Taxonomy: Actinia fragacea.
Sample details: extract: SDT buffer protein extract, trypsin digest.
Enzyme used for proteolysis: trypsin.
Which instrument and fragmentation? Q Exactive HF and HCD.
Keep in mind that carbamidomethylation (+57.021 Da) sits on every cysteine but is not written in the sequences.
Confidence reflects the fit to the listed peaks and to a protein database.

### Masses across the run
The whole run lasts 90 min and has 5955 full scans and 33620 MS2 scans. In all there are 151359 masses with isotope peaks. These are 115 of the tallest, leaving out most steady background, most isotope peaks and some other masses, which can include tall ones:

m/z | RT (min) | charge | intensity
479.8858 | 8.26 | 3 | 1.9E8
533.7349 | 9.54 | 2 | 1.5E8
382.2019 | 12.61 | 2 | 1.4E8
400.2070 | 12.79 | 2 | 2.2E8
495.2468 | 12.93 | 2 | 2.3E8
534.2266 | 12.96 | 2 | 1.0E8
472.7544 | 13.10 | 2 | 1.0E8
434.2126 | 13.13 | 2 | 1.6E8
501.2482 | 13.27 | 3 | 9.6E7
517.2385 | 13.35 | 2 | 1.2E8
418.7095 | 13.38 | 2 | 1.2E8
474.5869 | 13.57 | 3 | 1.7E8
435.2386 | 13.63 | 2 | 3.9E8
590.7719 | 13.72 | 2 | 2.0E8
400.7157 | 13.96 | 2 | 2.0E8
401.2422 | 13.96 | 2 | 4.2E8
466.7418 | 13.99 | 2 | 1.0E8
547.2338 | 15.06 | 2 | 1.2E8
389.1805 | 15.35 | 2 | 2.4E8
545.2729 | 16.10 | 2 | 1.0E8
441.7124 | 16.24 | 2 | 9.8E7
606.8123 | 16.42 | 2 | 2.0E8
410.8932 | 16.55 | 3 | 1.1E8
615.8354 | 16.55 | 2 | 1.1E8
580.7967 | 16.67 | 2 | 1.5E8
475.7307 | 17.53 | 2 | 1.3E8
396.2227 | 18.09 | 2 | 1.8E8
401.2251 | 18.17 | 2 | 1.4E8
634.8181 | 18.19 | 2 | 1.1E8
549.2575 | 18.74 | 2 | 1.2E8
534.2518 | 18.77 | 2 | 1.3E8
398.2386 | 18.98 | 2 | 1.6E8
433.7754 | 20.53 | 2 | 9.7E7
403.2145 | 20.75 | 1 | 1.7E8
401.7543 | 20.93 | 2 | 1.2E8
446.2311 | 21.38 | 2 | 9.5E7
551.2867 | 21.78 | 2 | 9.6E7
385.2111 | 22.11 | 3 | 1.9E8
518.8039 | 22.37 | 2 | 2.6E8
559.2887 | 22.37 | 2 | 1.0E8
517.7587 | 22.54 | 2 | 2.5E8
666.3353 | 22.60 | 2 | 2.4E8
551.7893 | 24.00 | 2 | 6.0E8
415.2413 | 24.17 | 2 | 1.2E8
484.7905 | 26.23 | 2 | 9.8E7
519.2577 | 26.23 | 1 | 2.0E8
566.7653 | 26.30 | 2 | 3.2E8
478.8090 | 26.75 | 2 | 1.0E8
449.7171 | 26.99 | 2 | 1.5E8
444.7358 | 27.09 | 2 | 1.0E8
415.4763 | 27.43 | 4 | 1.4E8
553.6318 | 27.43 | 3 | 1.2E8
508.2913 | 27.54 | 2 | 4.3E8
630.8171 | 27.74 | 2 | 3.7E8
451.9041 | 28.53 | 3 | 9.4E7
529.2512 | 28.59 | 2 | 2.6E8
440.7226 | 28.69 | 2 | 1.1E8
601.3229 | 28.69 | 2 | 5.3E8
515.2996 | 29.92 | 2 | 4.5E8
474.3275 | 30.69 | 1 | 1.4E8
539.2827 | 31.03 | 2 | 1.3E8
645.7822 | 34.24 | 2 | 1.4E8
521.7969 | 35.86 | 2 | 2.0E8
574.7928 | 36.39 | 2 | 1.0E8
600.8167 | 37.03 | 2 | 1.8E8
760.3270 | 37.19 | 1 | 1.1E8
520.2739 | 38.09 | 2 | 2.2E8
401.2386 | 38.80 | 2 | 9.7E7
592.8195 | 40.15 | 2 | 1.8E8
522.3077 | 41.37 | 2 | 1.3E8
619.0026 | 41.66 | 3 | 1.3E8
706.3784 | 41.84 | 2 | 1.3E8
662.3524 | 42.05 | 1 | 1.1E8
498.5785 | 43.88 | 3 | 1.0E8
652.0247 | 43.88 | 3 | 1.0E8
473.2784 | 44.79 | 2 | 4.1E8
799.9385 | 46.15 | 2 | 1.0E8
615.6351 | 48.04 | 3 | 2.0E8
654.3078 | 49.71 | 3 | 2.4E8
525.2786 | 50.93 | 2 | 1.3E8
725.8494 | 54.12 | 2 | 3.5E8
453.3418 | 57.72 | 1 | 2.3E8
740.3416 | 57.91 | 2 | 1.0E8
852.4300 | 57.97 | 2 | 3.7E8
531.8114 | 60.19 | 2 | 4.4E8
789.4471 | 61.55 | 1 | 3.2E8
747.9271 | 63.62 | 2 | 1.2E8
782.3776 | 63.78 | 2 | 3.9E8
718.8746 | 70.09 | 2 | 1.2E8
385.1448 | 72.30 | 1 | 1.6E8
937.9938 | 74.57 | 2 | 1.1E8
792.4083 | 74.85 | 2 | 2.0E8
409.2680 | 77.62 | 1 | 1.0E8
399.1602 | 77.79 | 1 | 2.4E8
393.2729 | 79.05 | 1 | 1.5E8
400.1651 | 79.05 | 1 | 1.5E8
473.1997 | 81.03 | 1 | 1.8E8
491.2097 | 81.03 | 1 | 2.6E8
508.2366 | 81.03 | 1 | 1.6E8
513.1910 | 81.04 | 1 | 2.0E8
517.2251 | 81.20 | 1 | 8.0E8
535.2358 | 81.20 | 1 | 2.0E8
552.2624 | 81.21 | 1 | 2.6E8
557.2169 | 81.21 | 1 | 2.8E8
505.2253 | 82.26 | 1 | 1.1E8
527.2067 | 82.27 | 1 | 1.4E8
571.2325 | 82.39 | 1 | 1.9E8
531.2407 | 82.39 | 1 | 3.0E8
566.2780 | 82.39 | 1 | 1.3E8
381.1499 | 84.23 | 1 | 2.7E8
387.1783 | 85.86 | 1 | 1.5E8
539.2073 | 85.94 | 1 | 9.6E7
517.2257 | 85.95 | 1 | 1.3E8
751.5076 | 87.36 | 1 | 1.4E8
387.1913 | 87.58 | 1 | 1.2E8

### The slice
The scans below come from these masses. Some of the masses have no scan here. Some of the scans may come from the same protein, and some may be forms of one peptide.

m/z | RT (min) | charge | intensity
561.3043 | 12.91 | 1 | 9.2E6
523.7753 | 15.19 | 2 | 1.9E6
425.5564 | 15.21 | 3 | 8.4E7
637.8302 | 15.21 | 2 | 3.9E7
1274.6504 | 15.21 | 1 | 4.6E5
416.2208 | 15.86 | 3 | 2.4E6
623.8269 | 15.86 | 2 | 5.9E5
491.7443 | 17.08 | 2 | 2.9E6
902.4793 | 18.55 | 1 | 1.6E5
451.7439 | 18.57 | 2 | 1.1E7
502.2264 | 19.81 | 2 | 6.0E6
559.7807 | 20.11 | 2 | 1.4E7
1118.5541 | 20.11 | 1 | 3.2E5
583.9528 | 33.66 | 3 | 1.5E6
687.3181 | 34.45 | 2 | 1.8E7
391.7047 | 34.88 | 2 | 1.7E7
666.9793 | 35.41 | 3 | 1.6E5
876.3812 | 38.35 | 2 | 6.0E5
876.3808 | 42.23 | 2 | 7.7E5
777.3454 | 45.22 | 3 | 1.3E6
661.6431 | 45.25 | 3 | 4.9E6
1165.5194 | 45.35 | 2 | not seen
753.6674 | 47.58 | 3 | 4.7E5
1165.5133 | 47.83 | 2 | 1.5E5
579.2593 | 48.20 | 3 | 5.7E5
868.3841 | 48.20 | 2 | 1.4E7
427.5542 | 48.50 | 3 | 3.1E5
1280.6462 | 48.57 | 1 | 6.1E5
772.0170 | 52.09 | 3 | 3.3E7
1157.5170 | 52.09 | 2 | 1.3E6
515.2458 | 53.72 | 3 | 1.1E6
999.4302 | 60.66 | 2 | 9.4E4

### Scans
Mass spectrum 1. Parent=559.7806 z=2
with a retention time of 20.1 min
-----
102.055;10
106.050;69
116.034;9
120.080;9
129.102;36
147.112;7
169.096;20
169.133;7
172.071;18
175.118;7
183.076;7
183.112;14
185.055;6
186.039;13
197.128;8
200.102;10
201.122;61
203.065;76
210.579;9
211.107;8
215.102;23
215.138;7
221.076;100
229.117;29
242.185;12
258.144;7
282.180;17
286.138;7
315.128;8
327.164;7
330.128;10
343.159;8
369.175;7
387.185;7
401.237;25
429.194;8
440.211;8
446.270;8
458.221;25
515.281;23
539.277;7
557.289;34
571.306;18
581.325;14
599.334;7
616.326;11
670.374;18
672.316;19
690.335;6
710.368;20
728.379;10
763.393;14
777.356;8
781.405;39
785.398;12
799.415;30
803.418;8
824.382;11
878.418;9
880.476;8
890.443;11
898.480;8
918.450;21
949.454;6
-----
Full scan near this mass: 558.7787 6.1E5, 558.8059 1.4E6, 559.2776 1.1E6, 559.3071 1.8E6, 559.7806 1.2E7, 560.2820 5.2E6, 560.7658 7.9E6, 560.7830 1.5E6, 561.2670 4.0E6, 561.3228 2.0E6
Assignment: EVIKEEAVDS
Match confidence: secure, 99%
Matched peaks:
mz,ion
102.055,a1
106.050,y1
201.122,a2
203.065,y2-H2O
211.107,b2-H2O
215.102,int VD
221.076,y2
229.117,b2
242.185,int IK
258.144,int KE
286.138,int AVD
330.128,int EEA
369.175,int KEE-H2O
387.185,int KEE
429.194,int EEAV
458.221,int KEEA
581.325,b5-H2O
599.334,b5
710.368,b6-H2O
728.379,b6
777.356,y7
781.405,b7-H2O
799.415,b7
880.476,b8-H2O
890.443,y8
898.480,b8

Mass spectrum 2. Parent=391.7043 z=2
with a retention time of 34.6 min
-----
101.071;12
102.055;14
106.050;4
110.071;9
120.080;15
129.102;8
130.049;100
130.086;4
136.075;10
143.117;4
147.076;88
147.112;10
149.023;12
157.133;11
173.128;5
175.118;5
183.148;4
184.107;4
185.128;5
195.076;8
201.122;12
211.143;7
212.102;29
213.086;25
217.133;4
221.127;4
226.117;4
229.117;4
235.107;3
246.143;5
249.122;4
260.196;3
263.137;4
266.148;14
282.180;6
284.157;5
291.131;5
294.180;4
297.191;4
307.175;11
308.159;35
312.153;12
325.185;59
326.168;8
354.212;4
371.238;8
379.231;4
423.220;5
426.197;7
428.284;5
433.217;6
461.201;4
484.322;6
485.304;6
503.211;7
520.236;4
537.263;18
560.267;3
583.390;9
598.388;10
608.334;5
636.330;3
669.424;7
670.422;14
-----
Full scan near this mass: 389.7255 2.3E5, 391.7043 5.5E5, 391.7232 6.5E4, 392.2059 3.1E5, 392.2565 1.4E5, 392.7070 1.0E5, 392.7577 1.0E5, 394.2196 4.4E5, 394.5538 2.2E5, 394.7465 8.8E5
Assignment: NPLPDVQ
Match confidence: favoured, 80%
Next best: something else (outside chance, 20%)
Matched peaks:
mz,ion
101.071,immonium Q
130.049,y1-NH3
147.076,y1
183.148,int PL-CO
184.107,a2
195.076,b2-NH3
211.143,int PL
212.102,b2
213.086,int PD
229.117,y2-NH3
246.143,y2
297.191,a3
307.175,b3-H2O
308.159,b3-NH3
312.153,int PDV
325.185,b3
326.168,int LPD
423.220,int PLPD
520.236,b5-NH3
537.263,b5
608.334,a6
636.330,b6

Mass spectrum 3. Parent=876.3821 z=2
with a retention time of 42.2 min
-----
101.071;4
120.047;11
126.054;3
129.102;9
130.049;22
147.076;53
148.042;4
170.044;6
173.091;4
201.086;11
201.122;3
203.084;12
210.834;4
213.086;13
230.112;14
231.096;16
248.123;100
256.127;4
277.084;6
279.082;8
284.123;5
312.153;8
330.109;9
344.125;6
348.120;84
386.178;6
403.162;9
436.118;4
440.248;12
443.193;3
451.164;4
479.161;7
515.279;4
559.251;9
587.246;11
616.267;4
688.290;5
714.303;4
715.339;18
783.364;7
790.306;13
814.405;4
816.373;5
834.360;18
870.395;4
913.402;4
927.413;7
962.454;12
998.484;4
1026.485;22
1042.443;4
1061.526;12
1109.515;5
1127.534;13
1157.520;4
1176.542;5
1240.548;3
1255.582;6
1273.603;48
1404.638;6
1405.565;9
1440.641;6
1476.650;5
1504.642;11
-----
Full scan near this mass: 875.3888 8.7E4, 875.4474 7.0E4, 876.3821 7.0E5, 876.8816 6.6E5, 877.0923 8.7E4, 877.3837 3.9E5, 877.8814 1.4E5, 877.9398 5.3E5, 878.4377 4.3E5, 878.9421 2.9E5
Assignment: AEM[Oxidation]MPDVKPDMSGVTQ
Match confidence: secure, 99%
Matched peaks:
mz,ion
101.071,immonium Q
130.049,y1-NH3
147.076,y1
173.091,a2
201.086,b2
201.122,int VT
213.086,int PD
230.112,y2-H2O
231.096,y2-NH3
248.123,y2
277.084,int EM[Oxidation]
279.082,int M[Oxidation]M
284.123,b3-CH4SO
312.153,int PDV
330.109,b3-H2O
344.125,int MPD
348.120,b3
440.248,int PDVK
443.193,int MPDV
451.164,a4
479.161,b4
587.246,int PDMSGV
790.306,b7
834.360,y8
962.454,y9
1061.526,y10
1176.542,y11
1255.582,y12-H2O
1273.603,y12
1404.638,y13
1405.565,b13
1440.641,b14-CH4SO
1476.650,a14
1504.642,b14

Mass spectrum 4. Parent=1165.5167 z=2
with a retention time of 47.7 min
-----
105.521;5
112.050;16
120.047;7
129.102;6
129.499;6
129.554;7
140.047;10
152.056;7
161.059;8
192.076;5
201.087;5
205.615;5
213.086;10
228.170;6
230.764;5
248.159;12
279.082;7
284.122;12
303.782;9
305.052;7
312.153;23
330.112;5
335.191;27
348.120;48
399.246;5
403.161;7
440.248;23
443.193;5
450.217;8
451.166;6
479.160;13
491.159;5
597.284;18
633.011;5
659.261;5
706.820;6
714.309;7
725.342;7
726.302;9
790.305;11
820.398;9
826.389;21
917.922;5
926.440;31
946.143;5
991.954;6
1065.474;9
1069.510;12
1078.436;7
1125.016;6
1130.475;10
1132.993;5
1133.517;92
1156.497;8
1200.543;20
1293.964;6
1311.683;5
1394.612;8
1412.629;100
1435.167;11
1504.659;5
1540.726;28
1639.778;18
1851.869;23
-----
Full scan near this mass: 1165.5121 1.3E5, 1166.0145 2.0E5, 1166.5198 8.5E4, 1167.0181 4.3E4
Compared with scan 3, the neutral mass is about 578.27 Da heavier. Shared peaks include that scan's b2, b3, b4 and b7. Moved by the same mass: scan 3's y1 to 725.342 (y6 here), y2 to 826.389 (y7 here), y8 to 1412.629 (y13 here), y9 to 1540.726 (y14 here), y10 to 1639.778 (y15 here).
Assignment: AEM[Oxidation]MPDVKPDMSGVTQFDSTK
Match confidence: secure, 99%
Matched peaks:
mz,ion
129.102,y1-H2O
201.087,b2
213.086,int PD
228.170,int VK
248.159,y2
279.082,int M[Oxidation]M
284.122,b3-CH4SO
312.153,int PDV
330.112,b3-H2O
335.191,y3
348.120,b3
440.248,int PDVK
443.193,int MPDV
450.217,y4
451.166,a4
479.160,b4
491.159,int M[Oxidation]MPD
597.284,y5
706.820,y13^2
725.342,y6
790.305,b7
820.398,y15^2
826.389,y7
917.922,y17-NH3^2
926.440,y17^2
991.954,y18^2
1065.474,y19^2
1069.510,y10
1130.475,b10
1133.517,p-CH4SO^2
1200.543,y11
1394.612,y13-H2O
1412.629,y13
1540.726,y14
1639.778,y15
1851.869,y17

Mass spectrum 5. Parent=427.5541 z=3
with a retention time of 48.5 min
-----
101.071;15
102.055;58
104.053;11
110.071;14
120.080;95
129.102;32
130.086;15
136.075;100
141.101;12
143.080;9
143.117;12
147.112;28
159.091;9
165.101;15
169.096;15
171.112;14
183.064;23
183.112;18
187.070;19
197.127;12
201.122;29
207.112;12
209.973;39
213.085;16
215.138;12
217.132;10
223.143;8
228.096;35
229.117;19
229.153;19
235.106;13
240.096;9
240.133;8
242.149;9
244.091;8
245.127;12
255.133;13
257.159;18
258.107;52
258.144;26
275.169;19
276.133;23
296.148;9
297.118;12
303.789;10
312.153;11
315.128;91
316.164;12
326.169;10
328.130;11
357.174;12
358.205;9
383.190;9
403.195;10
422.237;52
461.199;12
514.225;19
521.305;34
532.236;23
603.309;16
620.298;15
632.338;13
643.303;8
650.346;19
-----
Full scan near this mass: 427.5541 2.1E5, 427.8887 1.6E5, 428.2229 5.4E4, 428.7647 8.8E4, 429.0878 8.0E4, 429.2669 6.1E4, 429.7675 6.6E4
Assignment: APFSEVEVFQK
Match confidence: secure, 99%
Matched peaks:
mz,ion
101.071,immonium Q
102.055,immonium E
120.080,immonium F
129.102,y1-H2O
130.086,y1-NH3
141.101,a2
147.112,y1
169.096,b2
257.159,y2-H2O
258.144,y2-NH3
275.169,y2
316.164,b3
403.195,b4
422.237,y3
461.199,int PFSE
514.225,b5-H2O
521.305,y4
532.236,b5
632.338,y5-H2O
650.346,y5

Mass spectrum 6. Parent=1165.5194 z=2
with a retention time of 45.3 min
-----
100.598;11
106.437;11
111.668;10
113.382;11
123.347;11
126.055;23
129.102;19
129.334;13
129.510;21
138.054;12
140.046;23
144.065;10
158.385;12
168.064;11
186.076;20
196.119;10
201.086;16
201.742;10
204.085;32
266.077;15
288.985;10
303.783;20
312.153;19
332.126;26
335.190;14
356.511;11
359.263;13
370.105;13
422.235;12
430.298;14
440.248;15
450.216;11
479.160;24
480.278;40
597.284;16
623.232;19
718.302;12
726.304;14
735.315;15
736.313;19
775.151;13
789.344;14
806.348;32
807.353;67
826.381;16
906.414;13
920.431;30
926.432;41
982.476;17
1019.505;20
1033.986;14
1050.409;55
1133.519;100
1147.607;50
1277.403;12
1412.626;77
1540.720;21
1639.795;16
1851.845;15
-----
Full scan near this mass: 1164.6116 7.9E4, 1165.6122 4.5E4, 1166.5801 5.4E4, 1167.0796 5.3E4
The same precursor as scan 4, but 2 min earlier. A modification may sit on another residue here, which would move the fragments between the two sites. Recurring here: scan 4's y3, y4, y5, y7, y13, y14, y15 and y17^2.
Assignment: AEMM[Oxidation]PDVKPDMSGVTQFDSTK
Match confidence: secure, 98%
Matched peaks:
mz,ion
129.102,y1-H2O
201.086,b2
312.153,int PDV
332.126,b3
335.190,y3
440.248,int PDVK
450.216,y4
479.160,b4
597.284,y5
726.304,b7-CH4SO
826.381,y7
926.432,y17^2
982.476,y9
1133.519,p-CH4SO^2
1412.626,y13
1540.720,y14
1639.795,y15

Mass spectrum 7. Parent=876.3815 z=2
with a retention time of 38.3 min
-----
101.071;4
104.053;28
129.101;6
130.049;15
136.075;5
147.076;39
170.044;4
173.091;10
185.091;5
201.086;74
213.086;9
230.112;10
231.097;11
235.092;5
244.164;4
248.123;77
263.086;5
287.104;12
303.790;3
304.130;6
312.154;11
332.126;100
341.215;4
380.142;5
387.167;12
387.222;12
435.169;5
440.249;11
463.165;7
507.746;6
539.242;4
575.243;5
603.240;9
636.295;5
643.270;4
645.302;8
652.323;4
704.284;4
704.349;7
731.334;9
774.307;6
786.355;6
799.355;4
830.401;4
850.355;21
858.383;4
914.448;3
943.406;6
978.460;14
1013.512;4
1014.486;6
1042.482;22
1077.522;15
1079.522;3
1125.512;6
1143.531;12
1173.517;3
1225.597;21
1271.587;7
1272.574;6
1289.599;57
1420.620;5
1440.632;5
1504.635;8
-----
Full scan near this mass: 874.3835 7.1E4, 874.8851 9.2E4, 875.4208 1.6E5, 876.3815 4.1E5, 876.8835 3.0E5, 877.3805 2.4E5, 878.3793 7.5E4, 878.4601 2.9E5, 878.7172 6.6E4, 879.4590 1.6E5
The same precursor as scan 3, but 4 min earlier. A modification may sit on another residue here, which would move the fragments between the two sites. Shared peaks include that scan's b2, b14, y1 and y2.
Assignment: AEMMPDVKPDM[Oxidation]SGVTQ
Match confidence: probable, 90%
Next best: AEMMPDVKP[Oxidation]DMSGVTQ (outside chance, 5%)
The site of the modification is ambiguous.
Matched peaks (first sequence):
mz,ion
101.071,immonium Q
104.053,immonium M
130.049,y1-NH3
147.076,y1
173.091,a2
185.091,int PD-CO
201.086,b2
213.086,int PD
230.112,y2-H2O
231.097,y2-NH3
235.092,int MM-CO
248.123,y2
263.086,int MM
304.130,a3
312.154,int PDV
332.126,b3
435.169,a4
440.249,int PDVK
463.165,b4
603.240,int PDM[Oxidation]SGV
636.295,y12-H2O^2
645.302,y12^2
652.323,int PDVKPD
774.307,b7
786.355,y8-CH4SO
850.355,y8
914.448,y9-CH4SO
978.460,y9
1077.522,y10
1225.597,y12-CH4SO
1271.587,y12-H2O
1272.574,y12-NH3
1289.599,y12
1504.635,b14

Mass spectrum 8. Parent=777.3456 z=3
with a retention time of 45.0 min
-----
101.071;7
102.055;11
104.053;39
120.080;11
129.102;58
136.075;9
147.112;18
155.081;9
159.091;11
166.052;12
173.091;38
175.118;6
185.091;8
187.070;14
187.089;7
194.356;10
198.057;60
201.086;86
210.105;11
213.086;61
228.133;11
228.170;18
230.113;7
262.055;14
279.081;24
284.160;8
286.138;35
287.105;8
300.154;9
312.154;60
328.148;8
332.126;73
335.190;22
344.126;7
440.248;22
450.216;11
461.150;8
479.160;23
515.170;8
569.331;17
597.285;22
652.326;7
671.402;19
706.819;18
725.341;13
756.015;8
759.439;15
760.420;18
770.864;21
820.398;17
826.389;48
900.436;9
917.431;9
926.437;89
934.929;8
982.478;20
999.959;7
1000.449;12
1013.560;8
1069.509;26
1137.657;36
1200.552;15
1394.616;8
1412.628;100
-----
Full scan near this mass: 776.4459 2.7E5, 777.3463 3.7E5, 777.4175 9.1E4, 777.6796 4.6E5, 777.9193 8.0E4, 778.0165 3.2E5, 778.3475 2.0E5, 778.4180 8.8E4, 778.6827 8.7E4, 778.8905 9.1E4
Same neutral mass as scan 4, at another charge, but 3 min earlier. A modification may sit on another residue here, which would move the fragments between the two sites. Recurring here: scan 4's y6, y7, y10, y11, y13, y13^2, y15^2 and y17^2.
Assignment: AEMM[Oxidation]PDVKPDMSGVTQFDSTK
Match confidence: secure, 99%
Matched peaks:
mz,ion
101.071,immonium Q
102.055,immonium E
104.053,immonium M
120.080,immonium F
129.102,y1-H2O
147.112,y1
173.091,a2
185.091,int PD-CO
201.086,b2
213.086,int PD
228.170,int VK
230.113,int TQ
279.081,int MM[Oxidation]
312.154,int PDV
332.126,b3
335.190,y3
344.126,int PDM
440.248,int PDVK
450.216,y4
461.150,b4-H2O
479.160,b4
597.285,y5
652.326,int PDVKPD
706.819,y13^2
725.341,y6
756.015,p-CH4SO^3
770.864,y14^2
820.398,y15^2
826.389,y7
917.431,y17-H2O^2
926.437,y17^2
982.478,y9
999.959,y18^2
1069.509,y10
1200.552,y11
1394.616,y13-H2O
1412.628,y13

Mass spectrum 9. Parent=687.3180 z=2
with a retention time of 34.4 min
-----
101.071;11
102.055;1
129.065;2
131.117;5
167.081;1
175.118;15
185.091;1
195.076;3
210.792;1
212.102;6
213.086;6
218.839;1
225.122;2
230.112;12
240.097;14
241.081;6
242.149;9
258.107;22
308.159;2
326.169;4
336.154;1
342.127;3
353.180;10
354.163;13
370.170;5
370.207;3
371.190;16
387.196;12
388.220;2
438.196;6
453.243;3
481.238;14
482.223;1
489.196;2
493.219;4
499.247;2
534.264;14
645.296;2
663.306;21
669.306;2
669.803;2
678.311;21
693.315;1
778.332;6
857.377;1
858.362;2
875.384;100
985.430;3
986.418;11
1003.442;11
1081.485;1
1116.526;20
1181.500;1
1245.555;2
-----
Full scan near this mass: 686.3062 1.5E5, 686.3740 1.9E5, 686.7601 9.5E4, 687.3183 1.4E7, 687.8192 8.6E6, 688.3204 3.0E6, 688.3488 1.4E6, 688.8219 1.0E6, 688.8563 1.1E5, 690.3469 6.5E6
Assignment: QELQPDEFPDR
Match confidence: secure, 99%
Matched peaks:
mz,ion
101.071,a1
102.055,immonium E
175.118,y1
185.091,int PD-CO
213.086,int PD
230.112,a2
240.097,b2-H2O
241.081,b2-NH3
242.149,int LQ
258.107,b2
342.127,int PDE
353.180,b3-H2O
354.163,b3-NH3
370.170,y3-NH3
371.190,b3
387.196,y3
438.196,y7^2
481.238,b4-H2O
482.223,b4-NH3
489.196,int PDEF
493.219,y8-H2O^2
499.247,b4
534.264,y4
645.296,y5-H2O
663.306,y5
678.311,p-H2O^2
693.315,b6-H2O
778.332,y6
857.377,y7-H2O
858.362,y7-NH3
875.384,y7
985.430,y8-H2O
986.418,y8-NH3
1003.442,y8
1116.526,y9
1181.500,b10-H2O

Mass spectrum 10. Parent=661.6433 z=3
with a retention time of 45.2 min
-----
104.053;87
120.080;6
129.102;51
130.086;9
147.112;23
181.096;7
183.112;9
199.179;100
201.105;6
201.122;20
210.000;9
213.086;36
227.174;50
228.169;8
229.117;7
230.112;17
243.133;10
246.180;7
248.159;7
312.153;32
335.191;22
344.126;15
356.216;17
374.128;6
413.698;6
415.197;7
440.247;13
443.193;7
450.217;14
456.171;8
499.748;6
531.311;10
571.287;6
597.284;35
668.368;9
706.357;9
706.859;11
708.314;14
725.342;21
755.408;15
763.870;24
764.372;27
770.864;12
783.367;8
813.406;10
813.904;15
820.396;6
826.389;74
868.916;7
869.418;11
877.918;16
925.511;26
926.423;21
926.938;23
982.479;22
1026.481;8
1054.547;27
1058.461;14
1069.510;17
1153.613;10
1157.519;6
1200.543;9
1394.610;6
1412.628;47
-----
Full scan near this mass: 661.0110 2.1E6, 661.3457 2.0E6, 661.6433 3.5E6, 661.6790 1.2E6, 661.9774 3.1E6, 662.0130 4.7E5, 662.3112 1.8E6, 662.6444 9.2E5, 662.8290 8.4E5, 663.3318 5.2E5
Against scan 8, this peptide measures about 347.11 Da lighter. The two peak together, so the shorter may have broken off the longer in the ion source. Shared peaks include scan 8's y6, y7, y9, y10, y11, y13, y14^2 and y15^2.
Assignment: MPDVKPDMSGVTQFDSTK
Match confidence: secure, 99%
Matched peaks:
mz,ion
104.053,immonium M
120.080,immonium F
129.102,y1-H2O
130.086,y1-NH3
147.112,y1
183.112,int VT-H2O
201.105,a2
201.122,int VT
213.086,int PD
228.169,int VK
230.112,int TQ
248.159,y2
312.153,int PDV
335.191,y3
344.126,b3
413.698,y7^2
415.197,a4
440.247,int PDVK
443.193,b4
450.217,y4
571.287,b5
597.284,y5
708.314,y6-NH3
725.342,y6
770.864,y14^2
783.367,b7
820.396,y15^2
826.389,y7
877.918,y16^2
982.479,y9
1058.461,b10
1069.510,y10
1157.519,b11
1200.543,y11
1394.610,y13-H2O
1412.628,y13

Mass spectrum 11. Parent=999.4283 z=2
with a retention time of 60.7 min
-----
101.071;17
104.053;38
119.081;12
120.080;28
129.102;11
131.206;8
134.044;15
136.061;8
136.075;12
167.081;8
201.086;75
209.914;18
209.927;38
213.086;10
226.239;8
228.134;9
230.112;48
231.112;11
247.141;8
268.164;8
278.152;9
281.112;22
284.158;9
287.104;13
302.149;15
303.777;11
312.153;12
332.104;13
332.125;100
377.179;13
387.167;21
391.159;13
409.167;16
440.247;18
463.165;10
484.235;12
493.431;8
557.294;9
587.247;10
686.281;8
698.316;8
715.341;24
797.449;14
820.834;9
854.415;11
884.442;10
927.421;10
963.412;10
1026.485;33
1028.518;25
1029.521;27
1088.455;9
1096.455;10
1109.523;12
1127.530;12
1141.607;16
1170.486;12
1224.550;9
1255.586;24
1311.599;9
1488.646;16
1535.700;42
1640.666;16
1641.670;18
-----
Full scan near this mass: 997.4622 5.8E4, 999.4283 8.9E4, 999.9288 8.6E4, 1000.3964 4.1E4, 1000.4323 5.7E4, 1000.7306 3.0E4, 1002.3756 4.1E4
Against scan 7, this peptide measures about 246.09 Da heavier. Shared peaks include scan 7's b2, b3 and b4. Moved by the same mass: that scan's y8 to 1096.455 (y10 here), y9 to 1224.550 (y11 here), y12 to 1535.700 (y14 here).
Assignment: AEMMPDVKPDMSGVTQFD
Match confidence: secure, 99%
Matched peaks:
mz,ion
101.071,immonium Q
104.053,immonium M
120.080,immonium F
134.044,y1
201.086,b2
281.112,y2
312.153,int PDV
332.125,b3
377.179,int TQF
391.159,y3-H2O
409.167,y3
440.247,int PDVK
463.165,b4
587.247,int PDMSGV
686.281,b13-H2O^2
1096.455,y10
1224.550,y11
1488.646,b14
1535.700,y14

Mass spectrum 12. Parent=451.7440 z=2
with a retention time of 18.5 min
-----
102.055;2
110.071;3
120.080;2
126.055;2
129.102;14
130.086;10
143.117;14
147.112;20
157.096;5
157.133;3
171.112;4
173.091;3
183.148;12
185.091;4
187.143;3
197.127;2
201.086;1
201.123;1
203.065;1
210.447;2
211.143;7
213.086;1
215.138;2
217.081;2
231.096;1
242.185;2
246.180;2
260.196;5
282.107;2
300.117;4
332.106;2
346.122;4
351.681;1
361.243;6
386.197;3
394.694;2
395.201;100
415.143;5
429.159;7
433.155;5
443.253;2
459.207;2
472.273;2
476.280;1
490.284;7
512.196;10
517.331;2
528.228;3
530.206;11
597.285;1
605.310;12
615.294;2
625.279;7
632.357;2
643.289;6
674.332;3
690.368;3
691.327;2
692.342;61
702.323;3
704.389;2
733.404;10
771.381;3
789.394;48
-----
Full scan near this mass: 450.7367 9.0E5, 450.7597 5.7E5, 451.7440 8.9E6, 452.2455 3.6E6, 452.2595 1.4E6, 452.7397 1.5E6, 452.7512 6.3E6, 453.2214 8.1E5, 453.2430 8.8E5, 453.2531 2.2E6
Assignment: LPSDETIK
Match confidence: secure, 99%
Matched peaks:
mz,ion
102.055,immonium E
129.102,y1-H2O
130.086,y1-NH3
147.112,y1
157.096,int PS-CO
183.148,a2
185.091,int PS
187.143,int TI-CO
197.127,int TI-H2O
203.065,int SD
211.143,b2
213.086,int ET-H2O
215.138,int TI
231.096,int ET
242.185,y2-H2O
260.196,y2
282.107,int PSD-H2O
300.117,int PSD
332.106,int SDE
346.122,int DET
361.243,y3
386.197,y7-H2O^2
395.201,y7^2
429.159,int PSDE
433.155,int SDET
459.207,int DETI
472.273,y4-H2O
490.284,y4
530.206,int PSDET
605.310,y5
615.294,a6
625.279,b6-H2O
643.289,b6
674.332,y6-H2O
692.342,y6
771.381,y7-H2O
789.394,y7

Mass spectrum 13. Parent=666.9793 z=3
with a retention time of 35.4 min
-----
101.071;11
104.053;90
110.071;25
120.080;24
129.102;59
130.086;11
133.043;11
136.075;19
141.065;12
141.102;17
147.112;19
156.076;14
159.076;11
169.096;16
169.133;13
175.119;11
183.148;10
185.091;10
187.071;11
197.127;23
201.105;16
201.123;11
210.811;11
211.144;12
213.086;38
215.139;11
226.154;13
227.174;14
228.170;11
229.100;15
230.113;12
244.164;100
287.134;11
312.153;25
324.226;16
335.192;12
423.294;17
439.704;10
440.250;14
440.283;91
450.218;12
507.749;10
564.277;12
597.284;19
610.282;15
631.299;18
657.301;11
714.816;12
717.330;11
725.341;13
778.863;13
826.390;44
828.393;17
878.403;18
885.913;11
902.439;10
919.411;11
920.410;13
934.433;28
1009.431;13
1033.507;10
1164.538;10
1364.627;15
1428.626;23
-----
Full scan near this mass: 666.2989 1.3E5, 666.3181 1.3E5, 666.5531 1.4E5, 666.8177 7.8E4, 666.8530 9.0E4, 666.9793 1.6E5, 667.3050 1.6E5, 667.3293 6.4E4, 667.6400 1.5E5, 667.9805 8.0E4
Against scan 10, this peptide measures about 16.01 Da heavier. Shared peaks include scan 10's y1, y3, y4, y5, y6 and y7. Shifted by that mass, divided by the ion's charge: that scan's y13 to 1428.626, y14^2 to 778.863, y15^2 to 828.393, y16^2 to 885.913.
Assignment: MPDVKPDM[Oxidation]SGVTQFDSTK
Match confidence: favoured, 80%
Next best: MPDVKP[Oxidation]DMSGVTQFDSTK (outside chance, 5%)
The site of the modification is ambiguous.
Matched peaks (first sequence):
mz,ion
101.071,immonium Q
104.053,immonium M
120.080,immonium F
129.102,y1-H2O
130.086,y1-NH3
147.112,y1
201.105,a2
229.100,b2
312.153,int PDV
335.192,y3
440.250,int PDVK
450.218,y4
597.284,y5
714.816,y13^2
725.341,y6
778.863,y14^2
826.390,y7
828.393,y15^2
885.913,y16^2
902.439,y17-CH4SO^2
934.433,y17^2
1364.627,y13-CH4SO
1428.626,y13

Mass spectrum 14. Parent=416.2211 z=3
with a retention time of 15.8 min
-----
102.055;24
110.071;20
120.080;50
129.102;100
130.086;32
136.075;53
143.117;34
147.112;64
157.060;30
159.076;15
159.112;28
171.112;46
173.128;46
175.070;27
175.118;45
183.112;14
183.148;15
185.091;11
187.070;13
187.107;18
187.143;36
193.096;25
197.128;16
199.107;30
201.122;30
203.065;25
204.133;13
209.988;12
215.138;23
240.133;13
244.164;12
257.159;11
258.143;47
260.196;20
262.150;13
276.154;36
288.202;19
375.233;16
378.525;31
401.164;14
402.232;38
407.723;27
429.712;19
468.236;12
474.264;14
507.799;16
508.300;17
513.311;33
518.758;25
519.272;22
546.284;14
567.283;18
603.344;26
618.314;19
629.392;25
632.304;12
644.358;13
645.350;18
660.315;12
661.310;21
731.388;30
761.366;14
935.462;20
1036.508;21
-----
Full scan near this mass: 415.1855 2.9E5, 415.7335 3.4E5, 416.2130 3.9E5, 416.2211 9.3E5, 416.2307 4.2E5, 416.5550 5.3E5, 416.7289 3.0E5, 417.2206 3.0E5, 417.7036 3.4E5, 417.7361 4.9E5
Assignment: LPTSDTIKDEK
Match confidence: secure, 99%
Matched peaks:
mz,ion
102.055,immonium E
129.102,y1-H2O
130.086,y1-NH3
147.112,y1
183.148,a2
258.143,y2-H2O
276.154,y2
378.525,y10^3
468.236,y8^2
518.758,y9^2
519.272,y4
567.283,y10^2
935.462,y8
1036.508,y9

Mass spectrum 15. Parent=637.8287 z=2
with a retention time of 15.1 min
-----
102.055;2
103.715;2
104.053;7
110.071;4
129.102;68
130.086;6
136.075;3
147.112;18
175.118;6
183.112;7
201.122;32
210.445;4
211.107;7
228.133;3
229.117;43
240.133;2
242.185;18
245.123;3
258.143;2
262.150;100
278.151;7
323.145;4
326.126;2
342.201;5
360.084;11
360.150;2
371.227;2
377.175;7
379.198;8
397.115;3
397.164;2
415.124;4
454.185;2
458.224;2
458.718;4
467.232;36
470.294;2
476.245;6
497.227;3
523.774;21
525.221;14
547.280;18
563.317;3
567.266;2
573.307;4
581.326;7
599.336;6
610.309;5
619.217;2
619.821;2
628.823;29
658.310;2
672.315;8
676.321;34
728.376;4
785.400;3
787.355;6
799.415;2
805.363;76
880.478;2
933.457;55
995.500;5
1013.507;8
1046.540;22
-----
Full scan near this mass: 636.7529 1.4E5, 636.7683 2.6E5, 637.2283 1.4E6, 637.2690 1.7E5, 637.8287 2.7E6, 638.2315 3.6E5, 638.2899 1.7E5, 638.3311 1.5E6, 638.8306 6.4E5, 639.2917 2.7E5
Against scan 1, this peptide measures about 156.10 Da heavier. Recurring here: that scan's b2, b5, b6 and b7. Shifted by that mass: that scan's y1 to 262.150 (y2 here), y2 to 377.175 (y3 here), y7 to 933.457 (y8 here), y8 to 1046.540 (y9 here).
Assignment: EVIKEEAVDSR
Match confidence: secure, 99%
Matched peaks:
mz,ion
102.055,a1
175.118,y1
201.122,a2
211.107,b2-H2O
229.117,b2
240.133,int KE-H2O
242.185,int IK
245.123,y2-NH3
258.143,int KE
262.150,y2
342.201,b3
360.150,y3-NH3
371.227,int IKE
377.175,y3
458.224,y8-H2O^2
458.718,y8-NH3^2
467.232,y8^2
470.294,b4
476.245,y4
523.774,y9^2
547.280,y5
573.307,y10^2
581.326,b5-H2O
599.336,b5
628.823,p-H2O^2
658.310,y6-H2O
676.321,y6
728.376,b6
787.355,y7-H2O
799.415,b7
805.363,y7
880.478,b8-H2O
933.457,y8
995.500,b9-H2O
1013.507,b9
1046.540,y9

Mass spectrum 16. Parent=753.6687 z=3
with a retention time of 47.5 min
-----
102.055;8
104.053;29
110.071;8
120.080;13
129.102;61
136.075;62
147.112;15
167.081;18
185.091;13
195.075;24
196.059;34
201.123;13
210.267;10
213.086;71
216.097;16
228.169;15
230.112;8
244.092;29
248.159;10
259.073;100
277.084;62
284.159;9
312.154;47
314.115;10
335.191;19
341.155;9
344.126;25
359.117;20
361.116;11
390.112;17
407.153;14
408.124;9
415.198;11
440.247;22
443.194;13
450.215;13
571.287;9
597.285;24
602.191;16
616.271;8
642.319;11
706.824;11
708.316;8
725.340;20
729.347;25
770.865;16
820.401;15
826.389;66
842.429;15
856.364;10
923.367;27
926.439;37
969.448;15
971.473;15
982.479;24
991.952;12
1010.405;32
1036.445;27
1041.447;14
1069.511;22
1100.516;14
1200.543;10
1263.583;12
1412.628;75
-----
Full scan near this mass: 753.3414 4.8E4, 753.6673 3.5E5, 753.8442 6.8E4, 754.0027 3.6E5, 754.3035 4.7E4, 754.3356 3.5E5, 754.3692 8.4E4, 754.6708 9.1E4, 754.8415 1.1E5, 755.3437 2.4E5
Compared with scan 8, this peptide measures about 71.03 Da lighter. Shared peaks include scan 8's y9, y10, y11, y13, y13^2, y14^2, y15^2 and y17^2. Moved by the same mass: that scan's b4 to 408.124 (b3 here).
Assignment: EM[Oxidation]MPDVKPDMSGVTQFDSTK
Match confidence: secure, 99%
Matched peaks:
mz,ion
102.055,a1
104.053,immonium M
120.080,immonium F
129.102,y1-H2O
147.112,y1
201.123,int VT
213.086,b2-CH4SO
228.169,int VK
230.112,int TQ
248.159,y2
259.073,b2-H2O
277.084,b2
312.154,int PDV
335.191,y3
344.126,b3-CH4SO
390.112,b3-H2O
408.124,b3
440.247,int PDVK
443.194,int MPDV
450.215,y4
597.285,y5
602.191,b5-H2O
706.824,y13^2
708.316,y6-NH3
725.340,y6
770.865,y14^2
820.401,y15^2
826.389,y7
926.439,y17^2
982.479,y9
991.952,y18^2
1069.511,y10
1200.543,y11
1412.628,y13

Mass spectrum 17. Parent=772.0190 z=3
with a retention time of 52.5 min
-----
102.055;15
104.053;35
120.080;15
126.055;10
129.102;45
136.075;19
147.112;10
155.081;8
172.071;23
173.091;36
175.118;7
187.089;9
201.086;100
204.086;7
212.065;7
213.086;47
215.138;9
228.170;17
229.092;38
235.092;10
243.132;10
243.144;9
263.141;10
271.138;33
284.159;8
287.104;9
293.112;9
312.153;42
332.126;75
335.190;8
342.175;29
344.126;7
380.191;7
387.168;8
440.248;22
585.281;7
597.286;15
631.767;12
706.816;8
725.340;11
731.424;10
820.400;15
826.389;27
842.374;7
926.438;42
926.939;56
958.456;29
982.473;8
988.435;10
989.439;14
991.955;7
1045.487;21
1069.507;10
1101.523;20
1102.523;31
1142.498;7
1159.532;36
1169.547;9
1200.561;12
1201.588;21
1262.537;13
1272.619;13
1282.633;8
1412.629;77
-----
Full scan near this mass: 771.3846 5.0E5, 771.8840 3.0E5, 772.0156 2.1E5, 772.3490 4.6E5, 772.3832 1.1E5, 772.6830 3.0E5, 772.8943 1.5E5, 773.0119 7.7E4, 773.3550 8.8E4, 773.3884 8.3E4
Against scan 8, this peptide measures about 15.98 Da lighter. The peaks in common include scan 8's y7, y9, y10, y11, y13, y13^2, y15^2 and y17^2. Shifted by that mass, divided by the ion's charge: that scan's y18^2 to 991.955.
Assignment: AEMMPDVKPDMSGVTQFDSTK
Match confidence: secure, 99%
Matched peaks:
mz,ion
102.055,immonium E
104.053,immonium M
120.080,immonium F
129.102,y1-H2O
147.112,y1
173.091,a2
201.086,b2
312.153,int PDV
332.126,b3
335.190,y3
344.126,int MPD
440.248,int PDVK
597.286,y5
706.816,y13^2
725.340,y6
820.400,y15^2
826.389,y7
926.438,y17^2
926.939,y17^2 isotope
982.473,y9
991.955,y18^2
1069.507,y10
1200.561,y11
1412.629,y13

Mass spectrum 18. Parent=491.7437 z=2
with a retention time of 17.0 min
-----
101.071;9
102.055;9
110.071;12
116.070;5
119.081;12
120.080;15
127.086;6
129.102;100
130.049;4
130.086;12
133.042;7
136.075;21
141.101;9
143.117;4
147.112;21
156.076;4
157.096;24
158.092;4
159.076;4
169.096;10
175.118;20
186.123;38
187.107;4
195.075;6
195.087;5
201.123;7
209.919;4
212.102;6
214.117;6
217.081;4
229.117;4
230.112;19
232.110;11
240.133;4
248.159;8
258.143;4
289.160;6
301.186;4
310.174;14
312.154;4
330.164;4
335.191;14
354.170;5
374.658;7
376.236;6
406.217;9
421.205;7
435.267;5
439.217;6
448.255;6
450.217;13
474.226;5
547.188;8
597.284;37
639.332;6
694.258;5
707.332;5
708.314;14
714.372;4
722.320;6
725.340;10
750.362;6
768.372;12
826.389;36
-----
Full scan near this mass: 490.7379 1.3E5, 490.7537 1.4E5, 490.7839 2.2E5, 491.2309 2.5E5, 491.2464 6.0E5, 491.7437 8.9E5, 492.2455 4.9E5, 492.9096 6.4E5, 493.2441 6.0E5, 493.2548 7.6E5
Against scan 10, this peptide measures about 1000.44 Da lighter. The peaks in common include scan 10's y1, y2, y3, y4, y5, y6 and y7.
Assignment: GVTQFDSTK
Match confidence: secure, 99%
Matched peaks:
mz,ion
101.071,immonium Q
120.080,immonium F
129.102,a2
130.086,y1-NH3
147.112,y1
157.096,b2
201.123,int VT
212.102,int TQ-H2O
230.112,int TQ
240.133,b3-H2O
248.159,y2
258.143,b3
335.191,y3
354.170,y6-H2O^2
450.217,y4
597.284,y5
707.332,y6-H2O
708.314,y6-NH3
725.340,y6
826.389,y7

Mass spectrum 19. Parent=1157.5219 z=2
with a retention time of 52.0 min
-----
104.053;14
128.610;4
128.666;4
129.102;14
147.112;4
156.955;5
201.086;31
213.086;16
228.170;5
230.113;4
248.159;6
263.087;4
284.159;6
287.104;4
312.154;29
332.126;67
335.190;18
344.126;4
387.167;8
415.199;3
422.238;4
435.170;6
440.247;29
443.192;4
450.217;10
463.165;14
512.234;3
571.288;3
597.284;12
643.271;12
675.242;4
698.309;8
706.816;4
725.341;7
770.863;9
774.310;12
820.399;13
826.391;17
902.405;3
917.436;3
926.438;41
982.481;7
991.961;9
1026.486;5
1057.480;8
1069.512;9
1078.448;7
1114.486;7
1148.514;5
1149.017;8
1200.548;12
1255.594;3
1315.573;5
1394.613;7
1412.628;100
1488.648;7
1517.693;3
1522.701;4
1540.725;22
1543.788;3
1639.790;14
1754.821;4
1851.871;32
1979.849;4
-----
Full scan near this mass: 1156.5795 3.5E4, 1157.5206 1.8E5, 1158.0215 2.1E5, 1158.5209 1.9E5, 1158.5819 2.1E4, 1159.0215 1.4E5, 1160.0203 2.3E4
The same neutral mass as scan 17, in a different charge state. The peaks in common include scan 17's y9, y10, y11, y13, y13^2, y15^2, y17^2 and y18^2.
Assignment: AEMMPDVKPDMSGVTQFDSTK
Match confidence: secure, 99%
Matched peaks:
mz,ion
104.053,immonium M
129.102,y1-H2O
147.112,y1
201.086,b2
213.086,int PD
228.170,int VK
230.113,int TQ
248.159,y2
263.087,int MM
312.154,int PDV
332.126,b3
335.190,y3
344.126,int MPD
435.170,a4
440.247,int PDVK
443.192,int MPDV
450.217,y4
463.165,b4
597.284,y5
675.242,b6
698.309,y13-NH3^2
706.816,y13^2
725.341,y6
770.863,y14^2
774.310,b7
820.399,y15^2
826.391,y7
902.405,b8
917.436,y17-H2O^2
926.438,y17^2
982.481,y9
991.961,y18^2
1057.480,y19^2
1069.512,y10
1114.486,b10
1148.514,p-H2O^2
1149.017,p-H2O^2 isotope
1200.548,y11
1315.573,y12
1394.613,y13-H2O
1412.628,y13
1488.648,b14
1522.701,y14-H2O
1540.725,y14
1639.790,y15
1754.821,y16
1851.871,y17
1979.849,b18

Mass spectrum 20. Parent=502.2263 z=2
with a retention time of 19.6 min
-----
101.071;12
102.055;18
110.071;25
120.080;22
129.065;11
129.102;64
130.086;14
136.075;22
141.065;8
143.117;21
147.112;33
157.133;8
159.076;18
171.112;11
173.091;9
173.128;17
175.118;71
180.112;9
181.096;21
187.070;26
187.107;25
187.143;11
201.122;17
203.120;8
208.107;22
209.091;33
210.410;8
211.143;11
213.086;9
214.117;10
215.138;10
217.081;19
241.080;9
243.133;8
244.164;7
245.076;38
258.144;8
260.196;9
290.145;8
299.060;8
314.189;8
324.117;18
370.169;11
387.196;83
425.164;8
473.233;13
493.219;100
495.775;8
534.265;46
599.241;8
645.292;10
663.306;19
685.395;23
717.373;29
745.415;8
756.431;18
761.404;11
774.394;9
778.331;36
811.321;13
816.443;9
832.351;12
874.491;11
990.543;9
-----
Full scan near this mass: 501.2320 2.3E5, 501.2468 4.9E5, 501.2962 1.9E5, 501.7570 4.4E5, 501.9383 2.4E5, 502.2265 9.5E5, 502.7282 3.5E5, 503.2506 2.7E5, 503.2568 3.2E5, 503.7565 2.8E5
Relative to scan 9, this peptide measures about 370.18 Da lighter. The peaks in common include that scan's y1, y3, y4, y5 and y6.
Assignment: QPDEFPDR
Match confidence: secure, 99%
Matched peaks:
mz,ion
101.071,a1
102.055,immonium E
120.080,immonium F
175.118,y1
208.107,b2-H2O
209.091,b2-NH3
213.086,int PD
217.081,int DE-CO
245.076,int DE
290.145,y2
324.117,b3-NH3
370.169,y3-NH3
387.196,y3
493.219,p-H2O^2
534.265,y4
599.241,b5-H2O
645.292,y5-H2O
663.306,y5
778.331,y6
811.321,b7-H2O

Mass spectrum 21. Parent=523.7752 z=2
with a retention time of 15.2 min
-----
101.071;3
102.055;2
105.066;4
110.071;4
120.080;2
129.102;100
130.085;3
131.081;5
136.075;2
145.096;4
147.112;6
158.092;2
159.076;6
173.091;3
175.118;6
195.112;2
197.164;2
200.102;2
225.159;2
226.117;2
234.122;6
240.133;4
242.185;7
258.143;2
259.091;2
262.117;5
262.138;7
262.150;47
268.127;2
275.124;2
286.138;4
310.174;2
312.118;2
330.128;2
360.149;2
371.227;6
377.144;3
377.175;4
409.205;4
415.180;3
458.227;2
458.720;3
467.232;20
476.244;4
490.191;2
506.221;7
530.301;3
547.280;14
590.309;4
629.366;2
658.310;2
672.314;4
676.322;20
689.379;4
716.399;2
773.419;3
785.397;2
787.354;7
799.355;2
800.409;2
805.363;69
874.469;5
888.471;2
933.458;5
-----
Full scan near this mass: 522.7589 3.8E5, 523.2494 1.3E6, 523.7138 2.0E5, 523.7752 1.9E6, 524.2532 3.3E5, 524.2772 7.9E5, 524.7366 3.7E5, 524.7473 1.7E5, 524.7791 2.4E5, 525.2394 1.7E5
Relative to scan 15, the neutral mass is about 228.11 Da lighter. The two peak together, so the shorter may have broken off the longer in the ion source. Recurring here: that scan's y2, y3, y4, y5, y6, y7, y8 and y8^2. Moved by the same mass: that scan's b4 to 242.185 (b2 here), b5 to 371.227 (b3 here), b9 to 785.397 (b7 here).
Assignment: IKEEAVDSR
Match confidence: secure, 99%
Matched peaks:
mz,ion
102.055,immonium E
158.092,y1-NH3
175.118,y1
225.159,b2-NH3
240.133,int KE-H2O
242.185,b2
258.143,int KE
259.091,int EE
262.150,y2
286.138,int AVD
312.118,int EEA-H2O
330.128,int EEA
360.149,y3-NH3
371.227,b3
377.175,y3
415.180,int EAVD
458.720,y8-NH3^2
467.232,y8^2
476.244,y4
547.280,y5
658.310,y6-H2O
676.322,y6
785.397,b7
787.354,y7-H2O
805.363,y7
933.458,y8

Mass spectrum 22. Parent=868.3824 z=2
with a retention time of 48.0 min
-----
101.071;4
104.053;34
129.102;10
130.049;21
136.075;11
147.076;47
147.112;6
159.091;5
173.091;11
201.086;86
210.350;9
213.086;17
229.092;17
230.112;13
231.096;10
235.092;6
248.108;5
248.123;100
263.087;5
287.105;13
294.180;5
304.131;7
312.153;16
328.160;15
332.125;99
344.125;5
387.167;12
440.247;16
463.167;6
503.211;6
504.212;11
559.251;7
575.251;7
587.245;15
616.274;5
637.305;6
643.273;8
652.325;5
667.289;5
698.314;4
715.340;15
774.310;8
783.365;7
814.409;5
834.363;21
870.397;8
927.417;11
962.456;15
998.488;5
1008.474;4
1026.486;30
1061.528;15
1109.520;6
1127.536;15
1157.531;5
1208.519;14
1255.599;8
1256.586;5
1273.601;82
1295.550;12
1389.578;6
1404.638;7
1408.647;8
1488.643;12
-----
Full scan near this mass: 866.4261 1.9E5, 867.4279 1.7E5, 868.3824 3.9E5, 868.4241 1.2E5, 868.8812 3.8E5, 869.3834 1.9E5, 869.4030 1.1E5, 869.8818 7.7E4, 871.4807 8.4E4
Against scan 7, the neutral mass is about 16.00 Da lighter. The peaks in common include that scan's b2, b3, b4, b7, y1 and y2. Shifted by that mass: that scan's b14 to 1488.643, y8 to 834.363, y9 to 962.456, y10 to 1061.528, y12 to 1273.601.
Assignment: AEMMPDVKPDMSGVTQ
Match confidence: secure, 99%
Matched peaks:
mz,ion
101.071,immonium Q
104.053,immonium M
130.049,y1-NH3
147.076,y1
173.091,a2
201.086,b2
213.086,int PD
230.112,y2-H2O
231.096,y2-NH3
235.092,int MM-CO
248.123,y2
263.087,int MM
304.131,a3
312.153,int PDV
332.125,b3
344.125,int MPD
440.247,int PDVK
463.167,b4
587.245,int PDMSGV
637.305,y12^2
652.325,int PDVKPD
774.310,b7
834.363,y8
962.456,y9
1061.528,y10
1255.599,y12-H2O
1256.586,y12-NH3
1273.601,y12
1389.578,b13
1404.638,y13
1488.643,b14

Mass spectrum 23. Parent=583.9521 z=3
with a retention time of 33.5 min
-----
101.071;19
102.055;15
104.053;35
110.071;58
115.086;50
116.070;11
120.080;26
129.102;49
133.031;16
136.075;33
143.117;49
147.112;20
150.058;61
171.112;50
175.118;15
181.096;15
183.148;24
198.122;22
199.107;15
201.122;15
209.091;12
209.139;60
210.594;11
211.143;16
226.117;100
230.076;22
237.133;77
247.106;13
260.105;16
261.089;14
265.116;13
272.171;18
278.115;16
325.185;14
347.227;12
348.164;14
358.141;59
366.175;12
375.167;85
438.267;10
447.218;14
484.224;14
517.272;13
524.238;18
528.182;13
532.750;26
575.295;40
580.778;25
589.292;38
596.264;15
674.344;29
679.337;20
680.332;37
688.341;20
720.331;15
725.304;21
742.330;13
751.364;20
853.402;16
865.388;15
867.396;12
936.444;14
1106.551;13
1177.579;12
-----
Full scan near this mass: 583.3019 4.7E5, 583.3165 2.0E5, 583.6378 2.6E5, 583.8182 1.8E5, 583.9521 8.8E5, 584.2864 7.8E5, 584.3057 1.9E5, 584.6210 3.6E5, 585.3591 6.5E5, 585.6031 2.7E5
Assignment: HVETEEKNPLPTPQM
Match confidence: secure, 99%
Matched peaks:
mz,ion
101.071,immonium Q
102.055,immonium E
104.053,immonium M
110.071,immonium H
150.058,y1
171.112,int PT-CO
181.096,int PT-H2O
183.148,int PL-CO
198.122,int PQ-CO
199.107,int PT
209.139,a2
211.143,int PL
226.117,int PQ
237.133,b2
260.105,y2-H2O
261.089,y2-NH3
278.115,y2
325.185,int NPL
348.164,b3-H2O
358.141,y3-NH3
366.175,b3
375.167,y3
484.224,b8^2
524.238,b9-NH3^2
532.750,b9^2
580.778,b10-NH3^2
589.292,b10^2
596.264,b5
679.337,b12-H2O^2
688.341,b12^2
725.304,b6
853.402,b7
1177.579,b10

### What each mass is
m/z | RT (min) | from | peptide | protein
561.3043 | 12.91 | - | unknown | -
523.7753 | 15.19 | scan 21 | IKEEAVDSR | Microtubule-associated protein futsch-like (A0A6P8ICI1)
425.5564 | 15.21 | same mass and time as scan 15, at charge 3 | EVIKEEAVDSR | Microtubule-associated protein futsch-like (A0A6P8ICI1)
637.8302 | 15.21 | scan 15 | EVIKEEAVDSR | Microtubule-associated protein futsch-like (A0A6P8ICI1)
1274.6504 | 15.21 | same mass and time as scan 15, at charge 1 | EVIKEEAVDSR | Microtubule-associated protein futsch-like (A0A6P8ICI1)
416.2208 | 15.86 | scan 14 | LPTSDTIKDEK | Microtubule-associated protein futsch-like (A0A6P8ICI1)
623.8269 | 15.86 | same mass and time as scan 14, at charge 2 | LPTSDTIKDEK | Microtubule-associated protein futsch-like (A0A6P8ICI1)
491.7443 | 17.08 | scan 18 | GVTQFDSTK | Microtubule-associated protein futsch-like (A0A6P8ICI1)
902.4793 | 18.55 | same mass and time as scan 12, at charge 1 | LPSDETIK | Microtubule-associated protein futsch-like (A0A6P8ICI1)
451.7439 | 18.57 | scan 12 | LPSDETIK | Microtubule-associated protein futsch-like (A0A6P8ICI1)
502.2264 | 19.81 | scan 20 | QPDEFPDR | Microtubule-associated protein futsch-like (A0A6P8ICI1)
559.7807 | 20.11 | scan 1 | EVIKEEAVDS | Microtubule-associated protein futsch-like (A0A6P8ICI1)
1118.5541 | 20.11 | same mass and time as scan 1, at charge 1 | EVIKEEAVDS | Microtubule-associated protein futsch-like (A0A6P8ICI1)
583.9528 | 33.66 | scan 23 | HVETEEKNPLPTPQM | Microtubule-associated protein futsch-like (A0A6P8ICI1)
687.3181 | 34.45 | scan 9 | QELQPDEFPDR | Microtubule-associated protein futsch-like (A0A6P8ICI1)
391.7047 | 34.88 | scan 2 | NPLPDVQ (uncertain) | Microtubule-associated protein futsch-like (A0A6P8ICI1), if the peptide is right
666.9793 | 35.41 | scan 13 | MPDVKPDM[Oxidation]SGVTQFDSTK (site uncertain) | Microtubule-associated protein futsch-like (A0A6P8ICI1)
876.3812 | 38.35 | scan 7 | AEMMPDVKPDM[Oxidation]SGVTQ (site uncertain) | Microtubule-associated protein futsch-like (A0A6P8ICI1)
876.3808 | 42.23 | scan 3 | AEM[Oxidation]MPDVKPDMSGVTQ | Microtubule-associated protein futsch-like (A0A6P8ICI1)
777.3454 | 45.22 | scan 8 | AEMM[Oxidation]PDVKPDMSGVTQFDSTK | Microtubule-associated protein futsch-like (A0A6P8ICI1)
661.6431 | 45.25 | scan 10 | MPDVKPDMSGVTQFDSTK | Microtubule-associated protein futsch-like (A0A6P8ICI1)
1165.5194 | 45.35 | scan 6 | AEMM[Oxidation]PDVKPDMSGVTQFDSTK | Microtubule-associated protein futsch-like (A0A6P8ICI1)
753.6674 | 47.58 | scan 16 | EM[Oxidation]MPDVKPDMSGVTQFDSTK | Microtubule-associated protein futsch-like (A0A6P8ICI1)
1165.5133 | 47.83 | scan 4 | AEM[Oxidation]MPDVKPDMSGVTQFDSTK | Microtubule-associated protein futsch-like (A0A6P8ICI1)
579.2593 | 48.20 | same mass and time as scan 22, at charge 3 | AEMMPDVKPDMSGVTQ | Microtubule-associated protein futsch-like (A0A6P8ICI1)
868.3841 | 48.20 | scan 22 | AEMMPDVKPDMSGVTQ | Microtubule-associated protein futsch-like (A0A6P8ICI1)
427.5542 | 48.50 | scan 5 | APFSEVEVFQK | Microtubule-associated protein futsch-like (A0A6P8ICI1)
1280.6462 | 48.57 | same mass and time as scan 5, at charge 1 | APFSEVEVFQK | Microtubule-associated protein futsch-like (A0A6P8ICI1)
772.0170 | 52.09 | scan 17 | AEMMPDVKPDMSGVTQFDSTK | Microtubule-associated protein futsch-like (A0A6P8ICI1)
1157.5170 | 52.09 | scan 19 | AEMMPDVKPDMSGVTQFDSTK | Microtubule-associated protein futsch-like (A0A6P8ICI1)
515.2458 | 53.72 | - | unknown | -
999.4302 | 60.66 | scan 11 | AEMMPDVKPDMSGVTQFD | Microtubule-associated protein futsch-like (A0A6P8ICI1)

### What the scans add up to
- Scans 1, 3, 4, 5, 6, 7, 8, 9, 10, 11, 12, 13, 14, 15, 16, 17, 18, 19, 20, 21, 22 and 23: 15 peptides of Microtubule-associated protein futsch-like (LOC116298974, A0A6P8ICI1, Actinia tenebrosa). These scans cover residues 30-48, 70-80, 83-93, 115-135, 151-161 and 174-188 of its 348 residues. Scan 2 may belong here too.